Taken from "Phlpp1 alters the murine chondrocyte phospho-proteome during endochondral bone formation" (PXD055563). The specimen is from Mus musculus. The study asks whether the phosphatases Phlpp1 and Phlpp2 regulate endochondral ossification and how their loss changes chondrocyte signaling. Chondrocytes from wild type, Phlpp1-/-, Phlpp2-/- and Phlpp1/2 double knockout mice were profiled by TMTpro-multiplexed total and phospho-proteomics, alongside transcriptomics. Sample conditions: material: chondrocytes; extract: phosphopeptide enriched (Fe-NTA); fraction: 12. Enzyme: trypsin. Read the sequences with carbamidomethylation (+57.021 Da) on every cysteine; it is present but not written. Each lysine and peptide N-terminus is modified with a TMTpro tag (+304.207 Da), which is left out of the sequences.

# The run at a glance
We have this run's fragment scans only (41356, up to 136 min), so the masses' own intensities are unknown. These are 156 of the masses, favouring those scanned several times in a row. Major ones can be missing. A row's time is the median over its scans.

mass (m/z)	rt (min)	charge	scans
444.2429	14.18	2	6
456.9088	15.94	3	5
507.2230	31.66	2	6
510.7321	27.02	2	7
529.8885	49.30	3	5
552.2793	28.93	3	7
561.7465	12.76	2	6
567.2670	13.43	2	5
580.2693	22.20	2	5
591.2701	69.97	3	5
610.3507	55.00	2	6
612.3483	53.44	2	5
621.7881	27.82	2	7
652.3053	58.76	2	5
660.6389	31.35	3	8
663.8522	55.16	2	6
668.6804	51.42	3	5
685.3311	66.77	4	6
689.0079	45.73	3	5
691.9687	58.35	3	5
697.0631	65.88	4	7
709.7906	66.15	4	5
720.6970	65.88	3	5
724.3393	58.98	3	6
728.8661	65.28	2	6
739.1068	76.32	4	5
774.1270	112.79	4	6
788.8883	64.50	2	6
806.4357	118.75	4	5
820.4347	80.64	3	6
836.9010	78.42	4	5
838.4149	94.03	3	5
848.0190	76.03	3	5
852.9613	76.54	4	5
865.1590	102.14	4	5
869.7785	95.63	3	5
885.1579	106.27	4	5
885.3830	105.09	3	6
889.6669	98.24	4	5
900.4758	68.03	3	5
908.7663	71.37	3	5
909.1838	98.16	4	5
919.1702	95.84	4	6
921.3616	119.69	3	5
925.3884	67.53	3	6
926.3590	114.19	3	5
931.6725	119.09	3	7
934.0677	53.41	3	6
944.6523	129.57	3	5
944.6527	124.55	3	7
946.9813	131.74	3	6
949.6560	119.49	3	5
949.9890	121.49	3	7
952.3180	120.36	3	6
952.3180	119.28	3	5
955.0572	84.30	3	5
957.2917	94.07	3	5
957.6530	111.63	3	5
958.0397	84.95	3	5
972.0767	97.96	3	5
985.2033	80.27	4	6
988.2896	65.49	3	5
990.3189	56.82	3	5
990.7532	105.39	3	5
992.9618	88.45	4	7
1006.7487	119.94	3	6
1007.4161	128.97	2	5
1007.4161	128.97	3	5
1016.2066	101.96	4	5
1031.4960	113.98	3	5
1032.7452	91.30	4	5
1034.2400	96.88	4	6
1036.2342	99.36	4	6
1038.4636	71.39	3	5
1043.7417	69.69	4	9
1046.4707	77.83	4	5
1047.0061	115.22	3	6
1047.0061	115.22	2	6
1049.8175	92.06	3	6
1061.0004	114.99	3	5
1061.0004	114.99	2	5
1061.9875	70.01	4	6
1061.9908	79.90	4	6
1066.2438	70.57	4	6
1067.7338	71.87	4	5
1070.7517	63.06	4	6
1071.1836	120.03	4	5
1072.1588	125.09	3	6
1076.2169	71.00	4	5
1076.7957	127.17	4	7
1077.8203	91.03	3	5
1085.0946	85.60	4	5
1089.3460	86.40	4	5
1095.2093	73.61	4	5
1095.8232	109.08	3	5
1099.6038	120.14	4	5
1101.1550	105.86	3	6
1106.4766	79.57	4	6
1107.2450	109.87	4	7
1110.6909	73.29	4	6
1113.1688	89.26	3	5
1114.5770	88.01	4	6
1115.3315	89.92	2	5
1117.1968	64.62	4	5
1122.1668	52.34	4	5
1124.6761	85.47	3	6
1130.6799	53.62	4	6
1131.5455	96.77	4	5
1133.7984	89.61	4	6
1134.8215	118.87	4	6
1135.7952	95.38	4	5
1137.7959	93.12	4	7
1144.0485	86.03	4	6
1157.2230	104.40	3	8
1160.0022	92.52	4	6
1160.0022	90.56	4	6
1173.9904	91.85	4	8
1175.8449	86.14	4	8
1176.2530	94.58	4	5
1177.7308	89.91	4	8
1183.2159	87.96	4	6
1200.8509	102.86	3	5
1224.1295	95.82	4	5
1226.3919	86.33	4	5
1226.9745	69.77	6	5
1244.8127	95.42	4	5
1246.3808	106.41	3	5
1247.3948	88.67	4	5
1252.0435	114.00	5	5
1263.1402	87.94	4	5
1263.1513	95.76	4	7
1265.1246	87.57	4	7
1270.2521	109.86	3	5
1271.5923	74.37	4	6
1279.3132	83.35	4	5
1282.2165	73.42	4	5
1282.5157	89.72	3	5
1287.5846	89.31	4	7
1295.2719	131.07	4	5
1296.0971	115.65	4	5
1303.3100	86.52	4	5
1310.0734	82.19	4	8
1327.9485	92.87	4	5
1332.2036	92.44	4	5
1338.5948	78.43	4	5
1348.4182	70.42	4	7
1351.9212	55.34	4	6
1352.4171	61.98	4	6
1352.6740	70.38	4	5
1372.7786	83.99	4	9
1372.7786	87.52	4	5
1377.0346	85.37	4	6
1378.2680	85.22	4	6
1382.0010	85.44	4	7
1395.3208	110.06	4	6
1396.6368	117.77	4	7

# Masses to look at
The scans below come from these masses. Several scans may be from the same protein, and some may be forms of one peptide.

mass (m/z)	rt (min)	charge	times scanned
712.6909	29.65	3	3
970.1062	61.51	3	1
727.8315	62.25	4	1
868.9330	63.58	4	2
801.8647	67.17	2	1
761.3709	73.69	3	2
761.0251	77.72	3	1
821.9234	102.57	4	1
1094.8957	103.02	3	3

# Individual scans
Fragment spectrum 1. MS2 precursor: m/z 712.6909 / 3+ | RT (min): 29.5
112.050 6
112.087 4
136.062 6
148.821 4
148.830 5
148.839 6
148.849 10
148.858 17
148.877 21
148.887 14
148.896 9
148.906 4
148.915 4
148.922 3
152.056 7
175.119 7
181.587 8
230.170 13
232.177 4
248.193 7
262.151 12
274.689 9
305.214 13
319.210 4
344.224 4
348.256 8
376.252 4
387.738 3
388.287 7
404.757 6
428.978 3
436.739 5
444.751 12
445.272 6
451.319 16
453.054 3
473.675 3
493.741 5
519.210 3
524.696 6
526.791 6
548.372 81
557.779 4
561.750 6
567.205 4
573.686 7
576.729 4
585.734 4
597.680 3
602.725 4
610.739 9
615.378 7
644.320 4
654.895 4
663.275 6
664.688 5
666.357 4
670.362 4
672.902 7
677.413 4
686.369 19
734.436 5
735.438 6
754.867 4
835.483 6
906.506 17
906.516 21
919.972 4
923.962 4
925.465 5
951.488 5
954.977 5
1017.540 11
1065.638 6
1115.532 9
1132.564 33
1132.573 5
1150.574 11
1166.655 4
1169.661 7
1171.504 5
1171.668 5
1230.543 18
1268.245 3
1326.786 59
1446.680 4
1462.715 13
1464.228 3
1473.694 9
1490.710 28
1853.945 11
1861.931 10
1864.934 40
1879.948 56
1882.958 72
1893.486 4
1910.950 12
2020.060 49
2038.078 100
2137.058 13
Ions assigned:
mz,ion
451.319,y1+ +K
548.372,y2+ +P
274.689,y2++
677.413,y3+ +E
734.436,y4+ +G
835.483,y5+ +T
906.516,y6+ +A
493.741,b5++
1230.543,b7+ +ED
1132.573,y8-H2O+
444.751,b5-H3PO4++
1017.540,b6-H3PO4+
1132.564,b7-H3PO4+
1490.710,b11-H3PO4+
112.087,Imm-R-NH3
305.214,tag ion
Candidate sequences:
1) RRS[Phospho]SDEDATGEPK	toss-up
2) RRSS[Phospho]DEDATGEPK	toss-up
Source protein: DNA-directed RNA polymerase III subunit RPC3 (Polr3c, Q9D483)

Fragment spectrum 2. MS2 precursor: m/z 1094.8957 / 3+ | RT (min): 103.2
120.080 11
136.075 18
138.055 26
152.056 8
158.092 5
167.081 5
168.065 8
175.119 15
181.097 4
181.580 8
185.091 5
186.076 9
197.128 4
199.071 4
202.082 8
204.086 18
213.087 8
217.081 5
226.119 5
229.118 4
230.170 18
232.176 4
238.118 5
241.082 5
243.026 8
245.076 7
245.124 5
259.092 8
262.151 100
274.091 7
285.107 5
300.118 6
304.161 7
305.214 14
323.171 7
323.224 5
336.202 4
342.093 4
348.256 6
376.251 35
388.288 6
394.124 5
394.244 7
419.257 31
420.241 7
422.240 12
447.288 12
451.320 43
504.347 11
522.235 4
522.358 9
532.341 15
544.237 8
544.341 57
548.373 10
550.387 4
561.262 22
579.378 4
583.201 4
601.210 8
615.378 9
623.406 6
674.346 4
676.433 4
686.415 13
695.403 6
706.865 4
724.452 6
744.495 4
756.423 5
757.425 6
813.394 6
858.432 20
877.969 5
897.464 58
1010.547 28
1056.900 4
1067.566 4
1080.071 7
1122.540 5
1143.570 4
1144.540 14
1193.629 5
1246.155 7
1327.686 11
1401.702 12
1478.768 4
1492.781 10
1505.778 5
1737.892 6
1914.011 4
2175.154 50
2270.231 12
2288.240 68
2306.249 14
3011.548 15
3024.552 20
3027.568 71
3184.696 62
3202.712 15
Ions assigned:
mz,ion
175.119,y1+ +R
262.151,y2+ +S
561.262,y5+ +PSD
674.346,y6+ +I
858.432,y8+ +PS
1122.540,y10+ +YT
419.257,b1+ +N
532.341,b2+ +I
695.403,b3+ +Y
897.464,b5+ +SD
1010.547,b6+ +I
158.092,y1-NH3+
245.124,y2-NH3+
544.237,y5-NH3+
1401.702,y13-H3PO4+
2175.154,y20-H3PO4+
2288.240,y21-H3PO4+
504.347,a2+
300.118,int(PSD)
323.171,int(PPQ)
422.240,int(PPQV)
136.075,Imm-Y
305.214,tag ion
Candidate sequences:
1) NIYSDIPPQVPVRPIS[Phospho]YTPSIPSDSR	very likely
2) NIYSDIPPQVPVRPISYT[Phospho]PSIPSDSR	long shot
Source protein: FAT atypical cadherin 1 (Fat1, A0A1L1SQU7)

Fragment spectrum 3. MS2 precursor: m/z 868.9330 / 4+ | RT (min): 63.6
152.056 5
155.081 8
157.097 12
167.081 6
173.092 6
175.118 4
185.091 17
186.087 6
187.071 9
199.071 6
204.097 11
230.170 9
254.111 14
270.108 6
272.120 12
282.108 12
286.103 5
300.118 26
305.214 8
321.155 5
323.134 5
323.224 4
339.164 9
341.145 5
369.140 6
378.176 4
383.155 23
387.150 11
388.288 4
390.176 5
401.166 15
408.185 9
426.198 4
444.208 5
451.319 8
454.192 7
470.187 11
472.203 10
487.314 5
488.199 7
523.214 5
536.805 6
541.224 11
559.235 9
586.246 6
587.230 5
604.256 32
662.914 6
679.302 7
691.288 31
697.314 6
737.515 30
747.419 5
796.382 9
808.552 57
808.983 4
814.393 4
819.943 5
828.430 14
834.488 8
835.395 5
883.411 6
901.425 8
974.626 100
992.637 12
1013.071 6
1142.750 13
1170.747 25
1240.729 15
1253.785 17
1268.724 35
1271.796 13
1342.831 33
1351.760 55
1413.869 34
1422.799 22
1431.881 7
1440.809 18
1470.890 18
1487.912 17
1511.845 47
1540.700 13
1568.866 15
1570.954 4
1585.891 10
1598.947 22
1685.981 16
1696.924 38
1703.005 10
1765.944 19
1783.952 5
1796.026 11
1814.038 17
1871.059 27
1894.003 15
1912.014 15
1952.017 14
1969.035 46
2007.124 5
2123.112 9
Ions assigned:
mz,ion
204.097,y2+ +AN
604.256,y6+
691.288,y7+ +S
737.515,b1+ +K
808.552,b2+ +A
536.805,b4++ +PS[Phospho]
1268.724,b6+ +PV
1440.809,b8+ +TA
1511.845,b9+ +A
1568.866,b10+ +G
1696.924,b11+ +Q
1783.952,b12+ +S
1912.014,b13+ +Q
1969.035,b14+ +G
2123.112,b16+ +PG
186.087,y2-H2O+
187.071,y2-NH3+
586.246,y6-H2O+
587.230,y6-NH3+
974.626,b4-H3PO4+
1170.747,b6-H3PO4+
1271.796,b7-H3PO4+
1351.760,b7-H2O+
1342.831,b8-H3PO4+
1422.799,b8-H2O+
1413.869,b9-H3PO4+
747.419,b9-H2O++
1470.890,b10-H3PO4+
1598.947,b11-H3PO4+
1685.981,b12-H3PO4+
1765.944,b12-H2O+
1814.038,b13-H3PO4+
1894.003,b13-H2O+
1871.059,b14-H3PO4+
1952.017,b14-NH3+
1013.071,b16-H3PO4++
1240.729,a6+
155.081,int(GP)
157.097,int(PS-CO)
167.081,int(PS-H2O)
173.092,int(TA)
185.091,int(PS)
282.108,int(PSD-H2O)
300.118,int(PSD)
339.164,int(PGPS)
387.150,int(SPSD)
401.166,int(PSDT)
426.198,int(PGPSS)
472.203,int(PSDTA)
305.214,tag ion
Candidate sequences:
1) KAPS[Phospho]PVTAAGQSQGPGPSSSTTVSPSDTAN	near certain
Source protein: Sine oculis-binding protein homolog (Sobp, Q0P5V2)

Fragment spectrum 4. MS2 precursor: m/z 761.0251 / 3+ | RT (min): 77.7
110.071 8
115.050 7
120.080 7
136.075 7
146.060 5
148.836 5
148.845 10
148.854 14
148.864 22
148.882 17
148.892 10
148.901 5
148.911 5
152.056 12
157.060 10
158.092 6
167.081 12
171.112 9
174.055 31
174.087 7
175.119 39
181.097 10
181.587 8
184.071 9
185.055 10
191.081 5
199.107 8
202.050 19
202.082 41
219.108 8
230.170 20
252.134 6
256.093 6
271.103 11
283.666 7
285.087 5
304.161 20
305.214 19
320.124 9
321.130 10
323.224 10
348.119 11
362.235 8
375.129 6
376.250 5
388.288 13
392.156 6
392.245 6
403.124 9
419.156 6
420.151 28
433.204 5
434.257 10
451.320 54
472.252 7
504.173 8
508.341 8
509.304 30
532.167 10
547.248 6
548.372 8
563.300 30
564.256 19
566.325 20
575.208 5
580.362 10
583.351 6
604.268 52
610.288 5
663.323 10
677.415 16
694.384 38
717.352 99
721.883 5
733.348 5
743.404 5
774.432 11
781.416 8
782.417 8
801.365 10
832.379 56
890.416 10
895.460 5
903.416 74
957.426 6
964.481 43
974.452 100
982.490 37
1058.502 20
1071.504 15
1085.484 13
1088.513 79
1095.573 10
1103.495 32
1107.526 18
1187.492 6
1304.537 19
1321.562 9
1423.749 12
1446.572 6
Ions assigned:
mz,ion
175.119,y1+ +R
564.256,y6+
663.323,y7+ +V
362.235,b1+ +G
509.304,b2+ +F
566.325,b3+ +G
694.384,b4+ +Q
781.416,b5+ +S
895.460,b6+ +N
982.490,b7+ +S
1095.573,b8+ +L
158.092,y1-NH3+
890.416,y10-H3PO4+
1088.513,y12-H3PO4+
964.481,b7-H2O+
184.071,int(GSG-H2O)
202.082,int(GSG)
120.080,Imm-F
305.214,tag ion
Candidate sequences:
1) GFGQSNSLPTASS[Phospho]VGSGMGR	toss-up
2) GFGQSNSLPTAS[Phospho]SVGSGMGR	toss-up
Source protein: Protein Smaug homolog 1 (Samd4a, Q8CBY1)

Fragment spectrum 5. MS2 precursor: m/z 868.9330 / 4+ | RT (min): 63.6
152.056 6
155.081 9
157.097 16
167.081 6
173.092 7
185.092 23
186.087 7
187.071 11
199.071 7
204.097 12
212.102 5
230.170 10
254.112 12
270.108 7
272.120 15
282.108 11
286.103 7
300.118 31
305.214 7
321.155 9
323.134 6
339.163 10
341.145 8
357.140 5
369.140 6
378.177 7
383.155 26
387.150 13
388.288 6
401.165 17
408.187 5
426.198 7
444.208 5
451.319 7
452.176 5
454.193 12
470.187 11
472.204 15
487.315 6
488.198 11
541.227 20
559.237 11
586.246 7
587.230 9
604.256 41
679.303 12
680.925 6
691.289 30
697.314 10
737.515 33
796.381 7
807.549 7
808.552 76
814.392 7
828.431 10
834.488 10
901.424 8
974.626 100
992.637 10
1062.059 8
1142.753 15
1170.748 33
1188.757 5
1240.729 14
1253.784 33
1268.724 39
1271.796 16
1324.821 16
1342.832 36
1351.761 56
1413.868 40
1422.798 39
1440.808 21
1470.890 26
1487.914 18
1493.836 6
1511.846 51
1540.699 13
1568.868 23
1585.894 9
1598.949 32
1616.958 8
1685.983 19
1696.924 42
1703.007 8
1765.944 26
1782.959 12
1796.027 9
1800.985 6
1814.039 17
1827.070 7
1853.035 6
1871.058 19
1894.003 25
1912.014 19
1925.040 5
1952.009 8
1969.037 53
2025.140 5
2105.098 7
Same precursor as scan 3 and at about the same time. The peaks in common include that scan's b9+, b10+, b11+, b13+, b14+, y2+, y6+ and y7+.
Ions assigned:
mz,ion
204.097,y2+ +AN
604.256,y6+
691.289,y7+ +S
737.515,b1+ +K
808.552,b2+ +A
1268.724,b6+
1440.808,b8+ +TA
1511.846,b9+ +A
1568.868,b10+ +G
1696.924,b11+ +Q
1912.014,b13+ +SQ
1969.037,b14+ +G
1062.059,b16++ +PG
186.087,y2-H2O+
187.071,y2-NH3+
586.246,y6-H2O+
587.230,y6-NH3+
974.626,b4-H3PO4+
1170.748,b6-H3PO4+
1271.796,b7-H3PO4+
1351.761,b7-H2O+
1342.832,b8-H3PO4+
1422.798,b8-H2O+
1413.868,b9-H3PO4+
1493.836,b9-H2O+
1470.890,b10-H3PO4+
1598.949,b11-H3PO4+
1685.983,b12-H3PO4+
1765.944,b12-H2O+
1814.039,b13-H3PO4+
1894.003,b13-H2O+
1871.058,b14-H3PO4+
1952.009,b14-NH3+
2025.140,b16-H3PO4+
2105.098,b16-H2O+
1240.729,a6+
155.081,int(GP)
157.097,int(PS-CO)
167.081,int(PS-H2O)
173.092,int(TA)
185.092,int(PS)
212.102,int(GPG)
282.108,int(PSD-H2O)
300.118,int(PSD)
339.163,int(PGPS)
387.150,int(SPSD)
401.165,int(PSDT)
426.198,int(PGPSS)
472.204,int(PSDTA)
305.214,tag ion
Candidate sequences:
1) KAPS[Phospho]PVTAAGQSQGPGPSSSTTVSPSDTAN	very likely
2) KAPSPVT[Phospho]AAGQSQGPGPSSSTTVSPSDTAN	long shot
Source protein: Sine oculis-binding protein homolog (Sobp, Q0P5V2)

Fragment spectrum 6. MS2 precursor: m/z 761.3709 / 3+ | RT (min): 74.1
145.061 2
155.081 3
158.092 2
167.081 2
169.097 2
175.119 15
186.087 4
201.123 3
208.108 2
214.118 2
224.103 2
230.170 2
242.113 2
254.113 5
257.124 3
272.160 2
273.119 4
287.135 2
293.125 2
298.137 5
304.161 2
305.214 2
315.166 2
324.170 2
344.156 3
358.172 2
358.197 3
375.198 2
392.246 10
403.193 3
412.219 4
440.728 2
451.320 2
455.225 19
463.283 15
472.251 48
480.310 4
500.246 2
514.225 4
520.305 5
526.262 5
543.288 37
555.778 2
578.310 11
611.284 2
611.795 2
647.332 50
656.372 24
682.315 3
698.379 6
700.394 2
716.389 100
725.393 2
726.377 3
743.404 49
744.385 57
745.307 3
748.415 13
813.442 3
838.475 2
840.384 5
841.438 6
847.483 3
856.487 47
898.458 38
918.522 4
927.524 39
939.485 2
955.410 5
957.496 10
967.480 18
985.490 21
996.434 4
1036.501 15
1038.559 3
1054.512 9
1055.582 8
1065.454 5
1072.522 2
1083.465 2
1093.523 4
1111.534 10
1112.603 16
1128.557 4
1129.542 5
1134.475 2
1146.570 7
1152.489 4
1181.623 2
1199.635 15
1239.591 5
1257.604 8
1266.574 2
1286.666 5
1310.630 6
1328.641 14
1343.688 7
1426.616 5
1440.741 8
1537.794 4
Ions assigned:
mz,ion
175.119,y1+ +R
304.161,y2+ +E
375.198,y3+ +A
472.251,y4+ +P
543.288,y5+ +A
656.372,y6+ +L
743.404,y7+ +S
856.487,y8+ +L
927.524,y9+ +A
1055.582,y10+ +Q
1112.603,y11+ +G
1199.635,y12+ +S
1286.666,y13+ +S
1343.688,y14+ +G
1440.741,y15+ +P
1537.794,y16+ +P
392.246,b1+ +S
463.283,b2+ +A
578.310,b3+ +D
745.307,b4+ +S[Phospho]
996.434,b7+ +PPG
1083.465,b8+ +S
1426.616,b12+
158.092,y1-NH3+
287.135,y2-NH3+
358.172,y3-NH3+
455.225,y4-NH3+
526.262,y5-NH3+
725.393,y7-H2O+
726.377,y7-NH3+
838.475,y8-H2O+
1038.559,y10-NH3+
1181.623,y12-H2O+
647.332,b4-H3PO4+
744.385,b5-H3PO4+
841.438,b6-H3PO4+
898.458,b7-H3PO4+
985.490,b8-H3PO4+
1065.454,b8-H2O+
1072.522,b9-H3PO4+
1152.489,b9-H2O+
1129.542,b10-H3PO4+
1257.604,b11-H3PO4+
1328.641,b12-H3PO4+
145.061,int(GS)
155.081,int(PG)
169.097,int(AP)
186.087,int(GQ)
201.123,int(LS)
224.103,int(PGS-H2O)
242.113,int(PGS)
257.124,int(GQA)
272.160,int(ALS)
273.119,int(SGQ)
298.137,int(PAE)
344.156,int(SGQA)
514.225,int(PGSSGQ)
305.214,tag ion
Candidate sequences:
1) SADS[Phospho]PPGSSGQALSLAPAER	near certain
Source protein: Sine oculis-binding protein homolog (Sobp, Q0P5V2)

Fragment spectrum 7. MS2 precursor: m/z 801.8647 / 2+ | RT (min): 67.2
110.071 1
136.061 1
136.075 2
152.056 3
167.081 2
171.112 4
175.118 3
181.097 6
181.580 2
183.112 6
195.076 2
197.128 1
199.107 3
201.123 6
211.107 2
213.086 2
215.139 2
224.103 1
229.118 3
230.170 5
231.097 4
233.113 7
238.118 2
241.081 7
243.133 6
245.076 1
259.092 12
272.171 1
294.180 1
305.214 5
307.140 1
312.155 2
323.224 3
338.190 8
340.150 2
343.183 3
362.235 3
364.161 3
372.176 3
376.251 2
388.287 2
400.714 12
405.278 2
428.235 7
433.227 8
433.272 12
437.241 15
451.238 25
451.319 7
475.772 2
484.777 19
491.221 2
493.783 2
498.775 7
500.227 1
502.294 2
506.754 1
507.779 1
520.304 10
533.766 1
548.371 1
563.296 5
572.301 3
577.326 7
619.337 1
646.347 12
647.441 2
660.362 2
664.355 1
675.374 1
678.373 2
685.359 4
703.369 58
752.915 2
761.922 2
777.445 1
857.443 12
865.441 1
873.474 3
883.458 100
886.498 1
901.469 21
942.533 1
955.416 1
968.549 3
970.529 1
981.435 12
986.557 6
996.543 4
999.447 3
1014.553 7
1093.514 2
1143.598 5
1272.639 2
Ions assigned:
mz,ion
233.113,y2+ +VD
362.235,b1+ +G
433.272,b2+ +A
520.304,b3+ +S
577.326,b4+ +G
999.447,b8+
502.294,b3-H2O+
646.347,b5-H3PO4+
703.369,b6-H3PO4+
901.469,b8-H3PO4+
981.435,b8-H2O+
1014.553,b9-H3PO4+
1143.598,b10-H3PO4+
1272.639,b11-H3PO4+
405.278,a2+
372.176,int(IEE)
305.214,tag ion
Candidate sequences:
1) GASGS[Phospho]GPTIEEVD	very likely
Source protein: Heat shock 70 kDa protein 1A (Hspa1a, Q61696) (or a close relative)

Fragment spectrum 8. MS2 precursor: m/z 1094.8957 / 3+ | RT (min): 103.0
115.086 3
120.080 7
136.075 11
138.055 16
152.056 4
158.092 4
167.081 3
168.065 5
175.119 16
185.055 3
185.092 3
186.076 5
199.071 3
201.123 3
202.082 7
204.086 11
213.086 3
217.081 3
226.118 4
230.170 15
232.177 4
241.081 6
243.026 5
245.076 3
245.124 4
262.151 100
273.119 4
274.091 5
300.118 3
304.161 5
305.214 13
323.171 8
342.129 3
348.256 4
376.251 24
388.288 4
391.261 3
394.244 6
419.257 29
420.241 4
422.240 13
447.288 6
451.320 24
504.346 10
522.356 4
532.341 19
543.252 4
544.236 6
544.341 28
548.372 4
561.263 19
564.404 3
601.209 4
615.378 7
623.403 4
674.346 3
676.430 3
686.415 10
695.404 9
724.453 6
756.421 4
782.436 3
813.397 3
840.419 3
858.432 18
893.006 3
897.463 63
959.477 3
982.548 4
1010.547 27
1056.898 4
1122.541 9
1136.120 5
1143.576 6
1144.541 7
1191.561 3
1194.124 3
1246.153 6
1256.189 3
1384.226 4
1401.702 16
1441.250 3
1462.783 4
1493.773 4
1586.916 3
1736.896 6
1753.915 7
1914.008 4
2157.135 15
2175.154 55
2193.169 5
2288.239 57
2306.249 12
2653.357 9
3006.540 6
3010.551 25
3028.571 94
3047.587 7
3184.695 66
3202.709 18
Same precursor as scan 2 and at about the same time. Recurring here: scan 2's b5+, b6+, y1+, y2+, y5+, y6+, y8+ and y10+.
Ions assigned:
mz,ion
175.119,y1+ +R
262.151,y2+ +S
561.263,y5+ +PSD
674.346,y6+ +I
858.432,y8+ +PS
959.477,y9+ +T
1122.541,y10+ +Y
419.257,b1+ +N
532.341,b2+ +I
695.404,b3+ +Y
782.436,b4+ +S
897.463,b5+ +D
1010.547,b6+ +I
158.092,y1-NH3+
245.124,y2-NH3+
543.252,y5-H2O+
544.236,y5-NH3+
840.419,y8-H2O+
1191.561,y11-H3PO4+
1401.702,y13-H3PO4+
1753.915,y16-H3PO4+
2175.154,y20-H3PO4+
2288.239,y21-H3PO4+
2653.357,y24-H3PO4+
1256.189,b20-H3PO4++
391.261,a1+
504.346,a2+
982.548,a6+
167.081,int(PS-H2O)
185.092,int(PS)
201.123,int(SI)
226.118,int(PQ)
300.118,int(PSD)
323.171,int(PPQ)
422.240,int(PPQV)
136.075,Imm-Y
305.214,tag ion
Candidate sequences:
1) NIYSDIPPQVPVRPIS[Phospho]YTPSIPSDSR	near certain
Source protein: FAT atypical cadherin 1 (Fat1, A0A1L1SQU7)

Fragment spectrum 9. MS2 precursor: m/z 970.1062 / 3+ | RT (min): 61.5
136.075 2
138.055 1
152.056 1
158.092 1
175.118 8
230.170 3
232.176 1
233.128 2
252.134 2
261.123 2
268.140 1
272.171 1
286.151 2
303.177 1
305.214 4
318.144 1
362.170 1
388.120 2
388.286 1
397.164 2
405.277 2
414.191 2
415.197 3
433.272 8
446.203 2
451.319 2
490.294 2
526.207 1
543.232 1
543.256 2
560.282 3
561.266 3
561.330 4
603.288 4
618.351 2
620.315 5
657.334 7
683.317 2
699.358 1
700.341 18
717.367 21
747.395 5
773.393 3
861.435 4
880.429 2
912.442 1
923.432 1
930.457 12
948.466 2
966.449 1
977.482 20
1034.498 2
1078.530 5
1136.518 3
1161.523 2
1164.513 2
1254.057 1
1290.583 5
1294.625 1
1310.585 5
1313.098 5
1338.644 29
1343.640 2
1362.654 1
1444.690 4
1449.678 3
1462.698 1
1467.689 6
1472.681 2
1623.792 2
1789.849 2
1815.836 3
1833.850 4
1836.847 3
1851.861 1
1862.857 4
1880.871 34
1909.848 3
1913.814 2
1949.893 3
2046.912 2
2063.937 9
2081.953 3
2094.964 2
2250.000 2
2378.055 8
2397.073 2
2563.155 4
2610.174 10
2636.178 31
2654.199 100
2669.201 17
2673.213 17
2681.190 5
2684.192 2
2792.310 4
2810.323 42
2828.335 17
Ions assigned:
mz,ion
175.118,y1+ +R
303.177,y2+ +Q
620.315,y5+ +PGY
717.367,y6+ +P
880.429,y7+ +Y
977.482,y8+ +P
1078.530,y9+ +T
1338.644,y11+ +PY
1467.689,y12+ +E
1623.792,y13+ +R
1880.871,y15+ +PC
433.272,b1+ +Q
490.294,b2+ +G
561.330,b3+ +A
618.351,b4+ +G
747.395,b5+ +E
861.435,b6+ +N
158.092,y1-NH3+
286.151,y2-NH3+
603.288,y5-NH3+
700.341,y6-NH3+
1449.678,y12-H2O+
1862.857,y15-H2O+
1949.893,y16-H3PO4+
2063.937,y17-H3PO4+
2250.000,y19-H3PO4+
2378.055,y21-H3PO4+
930.457,b7-H3PO4+
1343.640,b10-H3PO4+
1472.681,b11-H3PO4+
1833.850,b14-H3PO4+
1913.814,b14-H2O+
405.277,a1+
233.128,int(PY-CO)
252.134,int(PPG)
261.123,int(PY)
318.144,int(PGY)
362.170,int(PYT)
414.191,int(PCR)
415.197,int(YPPG)
446.203,int(PGYQ)
543.232,int(PCRE)
543.256,int(PPGYQ)
136.075,Imm-Y
305.214,tag ion
Candidate sequences:
1) QGAGENS[Phospho]PCREPYTPYPPGYQR	near certain
Source protein: FAT atypical cadherin 1 (Fat1, A0A1L1SQU7)

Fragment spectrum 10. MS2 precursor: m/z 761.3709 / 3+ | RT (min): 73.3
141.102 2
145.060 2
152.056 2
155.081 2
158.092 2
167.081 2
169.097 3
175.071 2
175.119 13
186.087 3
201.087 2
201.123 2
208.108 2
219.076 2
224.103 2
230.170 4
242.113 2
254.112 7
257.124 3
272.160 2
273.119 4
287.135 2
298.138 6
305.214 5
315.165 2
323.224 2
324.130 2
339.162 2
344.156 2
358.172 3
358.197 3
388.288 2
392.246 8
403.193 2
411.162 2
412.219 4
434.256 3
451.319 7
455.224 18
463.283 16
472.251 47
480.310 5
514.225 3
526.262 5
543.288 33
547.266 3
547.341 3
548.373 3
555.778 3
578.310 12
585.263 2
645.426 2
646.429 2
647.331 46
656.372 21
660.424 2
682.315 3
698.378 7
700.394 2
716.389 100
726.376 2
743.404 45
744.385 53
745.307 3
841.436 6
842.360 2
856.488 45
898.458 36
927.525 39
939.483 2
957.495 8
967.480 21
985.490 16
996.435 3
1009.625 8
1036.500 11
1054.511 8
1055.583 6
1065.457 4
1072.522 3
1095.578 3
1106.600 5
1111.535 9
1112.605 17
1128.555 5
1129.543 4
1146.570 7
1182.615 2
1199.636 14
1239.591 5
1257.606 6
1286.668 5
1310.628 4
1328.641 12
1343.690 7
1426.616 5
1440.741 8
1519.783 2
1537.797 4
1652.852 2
Same precursor as scan 6. The peaks in common include that scan's y9+, y10+, y11+, y12+, y13+, y14+, y15+ and y16+.
Ions assigned:
mz,ion
175.119,y1+ +R
472.251,y4+ +PAE
543.288,y5+ +A
656.372,y6+ +L
743.404,y7+ +S
856.488,y8+ +L
927.525,y9+ +A
1055.583,y10+ +Q
1112.605,y11+ +G
1199.636,y12+ +S
1286.668,y13+ +S
1343.690,y14+ +G
1440.741,y15+ +P
1537.797,y16+ +P
392.246,b1+ +S
463.283,b2+ +A
578.310,b3+ +D
745.307,b4+ +S[Phospho]
842.360,b5+ +P
996.435,b7+ +PG
1426.616,b12+
158.092,y1-NH3+
287.135,y2-NH3+
358.172,y3-NH3+
455.224,y4-NH3+
526.262,y5-NH3+
726.376,y7-NH3+
1095.578,y11-NH3+
1182.615,y12-NH3+
1519.783,y16-H2O+
647.331,b4-H3PO4+
744.385,b5-H3PO4+
841.436,b6-H3PO4+
898.458,b7-H3PO4+
985.490,b8-H3PO4+
1065.457,b8-H2O+
1072.522,b9-H3PO4+
1129.543,b10-H3PO4+
1257.606,b11-H3PO4+
1328.641,b12-H3PO4+
141.102,int(AP-CO)
145.060,int(GS)
155.081,int(PG)
169.097,int(AP)
175.071,int(SS)
186.087,int(GQ)
201.087,int(AE)
201.123,int(LS)
224.103,int(PGS-H2O)
242.113,int(PGS)
257.124,int(GQA)
272.160,int(ALS)
273.119,int(SGQ)
298.138,int(PAE)
344.156,int(SGQA)
514.225,int(PGSSGQ)
305.214,tag ion
Candidate sequences:
1) SADS[Phospho]PPGSSGQALSLAPAER	near certain
Source protein: Sine oculis-binding protein homolog (Sobp, Q0P5V2)

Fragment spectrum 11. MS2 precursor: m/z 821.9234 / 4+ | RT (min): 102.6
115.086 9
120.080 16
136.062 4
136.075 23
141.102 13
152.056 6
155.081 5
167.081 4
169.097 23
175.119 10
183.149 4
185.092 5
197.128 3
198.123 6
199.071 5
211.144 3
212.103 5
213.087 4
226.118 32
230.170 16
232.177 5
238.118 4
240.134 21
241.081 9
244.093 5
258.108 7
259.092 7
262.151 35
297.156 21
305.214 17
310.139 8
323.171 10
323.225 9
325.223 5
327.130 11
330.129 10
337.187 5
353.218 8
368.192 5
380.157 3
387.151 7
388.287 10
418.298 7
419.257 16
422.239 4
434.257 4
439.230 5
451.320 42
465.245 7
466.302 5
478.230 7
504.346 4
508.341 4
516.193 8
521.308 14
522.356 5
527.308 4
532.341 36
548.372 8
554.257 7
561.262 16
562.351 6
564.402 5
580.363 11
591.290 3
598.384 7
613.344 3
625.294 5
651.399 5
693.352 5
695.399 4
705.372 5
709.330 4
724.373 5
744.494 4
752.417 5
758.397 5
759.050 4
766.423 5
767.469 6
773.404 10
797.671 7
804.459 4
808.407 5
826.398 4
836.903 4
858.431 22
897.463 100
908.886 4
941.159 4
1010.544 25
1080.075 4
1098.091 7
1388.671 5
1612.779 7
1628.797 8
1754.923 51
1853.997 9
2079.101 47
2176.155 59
Ions assigned:
mz,ion
175.119,y1+ +R
262.151,y2+ +S
561.262,y5+ +PSD
858.431,y8+ +PSI
419.257,b1+ +N
532.341,b2+ +I
695.399,b3+ +Y
897.463,b5+ +SD
1010.544,b6+ +I
504.346,a2+
323.171,int(PPQ)
387.151,int(PSDS)
422.239,int(PPQV)
521.308,int(PQVPV)
136.075,Imm-Y
305.214,tag ion
Candidate sequences:
1) NIYSDIPPQVPVRPISY[Phospho]TPSIPSDSR via the M+2 peak	likely
2) NIYSDIPPQVPVRPISYT[Phospho]PSIPSDSR via the M+2 peak	long shot
Source protein: FAT atypical cadherin 1 (Fat1, A0A1L1SQU7), if the peptide is right

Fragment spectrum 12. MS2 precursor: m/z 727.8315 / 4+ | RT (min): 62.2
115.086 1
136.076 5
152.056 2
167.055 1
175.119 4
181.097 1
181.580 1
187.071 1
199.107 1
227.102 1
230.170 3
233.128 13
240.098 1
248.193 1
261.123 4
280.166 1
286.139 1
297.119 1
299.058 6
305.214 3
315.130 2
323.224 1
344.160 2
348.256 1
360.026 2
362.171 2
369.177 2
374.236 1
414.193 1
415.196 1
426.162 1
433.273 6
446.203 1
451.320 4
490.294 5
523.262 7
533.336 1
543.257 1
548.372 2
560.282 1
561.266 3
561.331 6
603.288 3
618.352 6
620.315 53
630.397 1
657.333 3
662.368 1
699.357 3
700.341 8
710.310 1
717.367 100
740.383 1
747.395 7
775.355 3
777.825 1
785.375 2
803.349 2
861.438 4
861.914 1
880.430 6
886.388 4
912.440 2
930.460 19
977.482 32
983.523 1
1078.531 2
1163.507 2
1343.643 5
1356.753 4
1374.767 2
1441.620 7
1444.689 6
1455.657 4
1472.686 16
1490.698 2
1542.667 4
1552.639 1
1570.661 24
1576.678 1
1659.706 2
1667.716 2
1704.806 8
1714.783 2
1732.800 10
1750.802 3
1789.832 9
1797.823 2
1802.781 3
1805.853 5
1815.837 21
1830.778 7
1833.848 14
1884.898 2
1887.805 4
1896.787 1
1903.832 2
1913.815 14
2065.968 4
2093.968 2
Same neutral mass as scan 9, at another charge. The peaks in common include scan 9's b5+, b6+, y1+, y5+, y6+, y7+, y8+ and y9+.
Ions assigned:
mz,ion
175.119,y1+ +R
523.262,y4+ +GYQ
620.315,y5+ +P
717.367,y6+ +P
880.430,y7+ +Y
977.482,y8+ +P
1078.531,y9+ +T
433.273,b1+ +Q
490.294,b2+ +G
561.331,b3+ +A
618.352,b4+ +G
747.395,b5+ +E
861.438,b6+ +N
1441.620,b10+
1570.661,b11+ +E
1667.716,b12+ +P
1830.778,b13+ +Y
603.288,y5-NH3+
700.341,y6-NH3+
930.460,b7-H3PO4+
1343.643,b10-H3PO4+
1472.686,b11-H3PO4+
1552.639,b11-H2O+
785.375,b12-H3PO4++
1732.800,b13-H3PO4+
1833.848,b14-H3PO4+
1913.815,b14-H2O+
2093.968,b16-H3PO4+
533.336,a3+
1542.667,a11+
1802.781,a13+
181.097,int(TP-H2O)
187.071,int(GE)
199.107,int(TP)
227.102,int(EP)
233.128,int(PY-CO)
261.123,int(PY)
315.130,int(GAGE)
344.160,int(PYT-H2O)
362.171,int(PYT)
414.193,int(PCR)
415.196,int(YPPG)
446.203,int(PGYQ)
543.257,int(PPGYQ)
803.349,int(PCREPY)
136.076,Imm-Y
305.214,tag ion
Candidate sequences:
1) QGAGENS[Phospho]PCREPYTPYPPGYQR	near certain
Source protein: FAT atypical cadherin 1 (Fat1, A0A1L1SQU7)

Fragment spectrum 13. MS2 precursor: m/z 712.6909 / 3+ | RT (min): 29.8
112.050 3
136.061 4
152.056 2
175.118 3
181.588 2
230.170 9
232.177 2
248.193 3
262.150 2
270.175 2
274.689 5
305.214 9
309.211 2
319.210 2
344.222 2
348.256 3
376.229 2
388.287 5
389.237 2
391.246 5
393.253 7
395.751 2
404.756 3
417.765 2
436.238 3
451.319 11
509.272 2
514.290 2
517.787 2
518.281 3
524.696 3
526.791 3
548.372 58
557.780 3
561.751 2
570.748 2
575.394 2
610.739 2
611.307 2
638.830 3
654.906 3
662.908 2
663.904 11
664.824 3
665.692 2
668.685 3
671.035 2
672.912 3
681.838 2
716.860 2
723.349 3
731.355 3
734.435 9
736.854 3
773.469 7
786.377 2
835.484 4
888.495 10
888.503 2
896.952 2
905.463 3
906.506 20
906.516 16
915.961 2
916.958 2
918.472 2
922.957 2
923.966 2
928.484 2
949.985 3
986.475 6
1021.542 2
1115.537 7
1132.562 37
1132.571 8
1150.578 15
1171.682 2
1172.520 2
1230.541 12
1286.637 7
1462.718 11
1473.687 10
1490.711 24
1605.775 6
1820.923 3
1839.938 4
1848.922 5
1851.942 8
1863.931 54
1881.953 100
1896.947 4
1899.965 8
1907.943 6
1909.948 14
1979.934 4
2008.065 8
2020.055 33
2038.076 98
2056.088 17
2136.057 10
Ions assigned:
mz,ion
451.319,y1+ +K
548.372,y2+ +P
274.689,y2++
734.435,y4+ +GE
835.484,y5+ +T
906.516,y6+ +A
1021.542,y7+ +D
309.211,b2++ +RR
986.475,b5+ +SS[Phospho]D
1230.541,b7+ +ED
888.503,y6-H2O+
1132.571,y8-H2O+
773.469,b4-H3PO4+
888.495,b5-H3PO4+
509.272,b6-H3PO4++
1132.562,b7-H3PO4+
1490.711,b11-H3PO4+
2136.057,precursor+
305.214,tag ion
Candidate sequences:
1) RRSS[Phospho]DEDATGEPK	toss-up
2) RRS[Phospho]SDEDATGEPK	long shot
Source protein: DNA-directed RNA polymerase III subunit RPC3 (Polr3c, Q9D483)

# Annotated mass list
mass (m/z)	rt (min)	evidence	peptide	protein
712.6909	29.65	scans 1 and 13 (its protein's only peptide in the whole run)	RRSS[Phospho]DEDATGEPK (site uncertain)	Polr3c (rests on one peptide)
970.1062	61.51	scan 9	QGAGENS[Phospho]PCREPYTPYPPGYQR	Fat1
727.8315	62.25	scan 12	QGAGENS[Phospho]PCREPYTPYPPGYQR	Fat1
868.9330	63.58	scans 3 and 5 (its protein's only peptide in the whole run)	KAPS[Phospho]PVTAAGQSQGPGPSSSTTVSPSDTAN	Sobp (rests on one peptide)
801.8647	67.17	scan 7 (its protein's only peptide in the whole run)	GASGS[Phospho]GPTIEEVD	Hspa1a (or a close relative) (rests on one peptide)
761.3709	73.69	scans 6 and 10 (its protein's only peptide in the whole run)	SADS[Phospho]PPGSSGQALSLAPAER	Sobp (rests on one peptide)
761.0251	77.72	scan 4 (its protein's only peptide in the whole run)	GFGQSNSLPTASS[Phospho]VGSGMGR (site uncertain)	Samd4a (rests on one peptide)
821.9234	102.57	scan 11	NIYSDIPPQVPVRPISY[Phospho]TPSIPSDSR via the M+2 peak (uncertain)	Fat1, if the peptide is right
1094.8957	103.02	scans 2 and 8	NIYSDIPPQVPVRPIS[Phospho]YTPSIPSDSR	Fat1

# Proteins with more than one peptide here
- Scans 2, 8, 9 and 12: 2 peptides of FAT atypical cadherin 1 (Fat1, A0A1L1SQU7). These scans cover residues 4265-4290 and 4561-4582 of its 4645 residues. Scan 11 may belong here too.
- Scans 3, 5, 6 and 10: 2 peptides of Sine oculis-binding protein homolog (Sobp, Q0P5V2). These scans cover residues 310-339 and 594-613 of its 864 residues.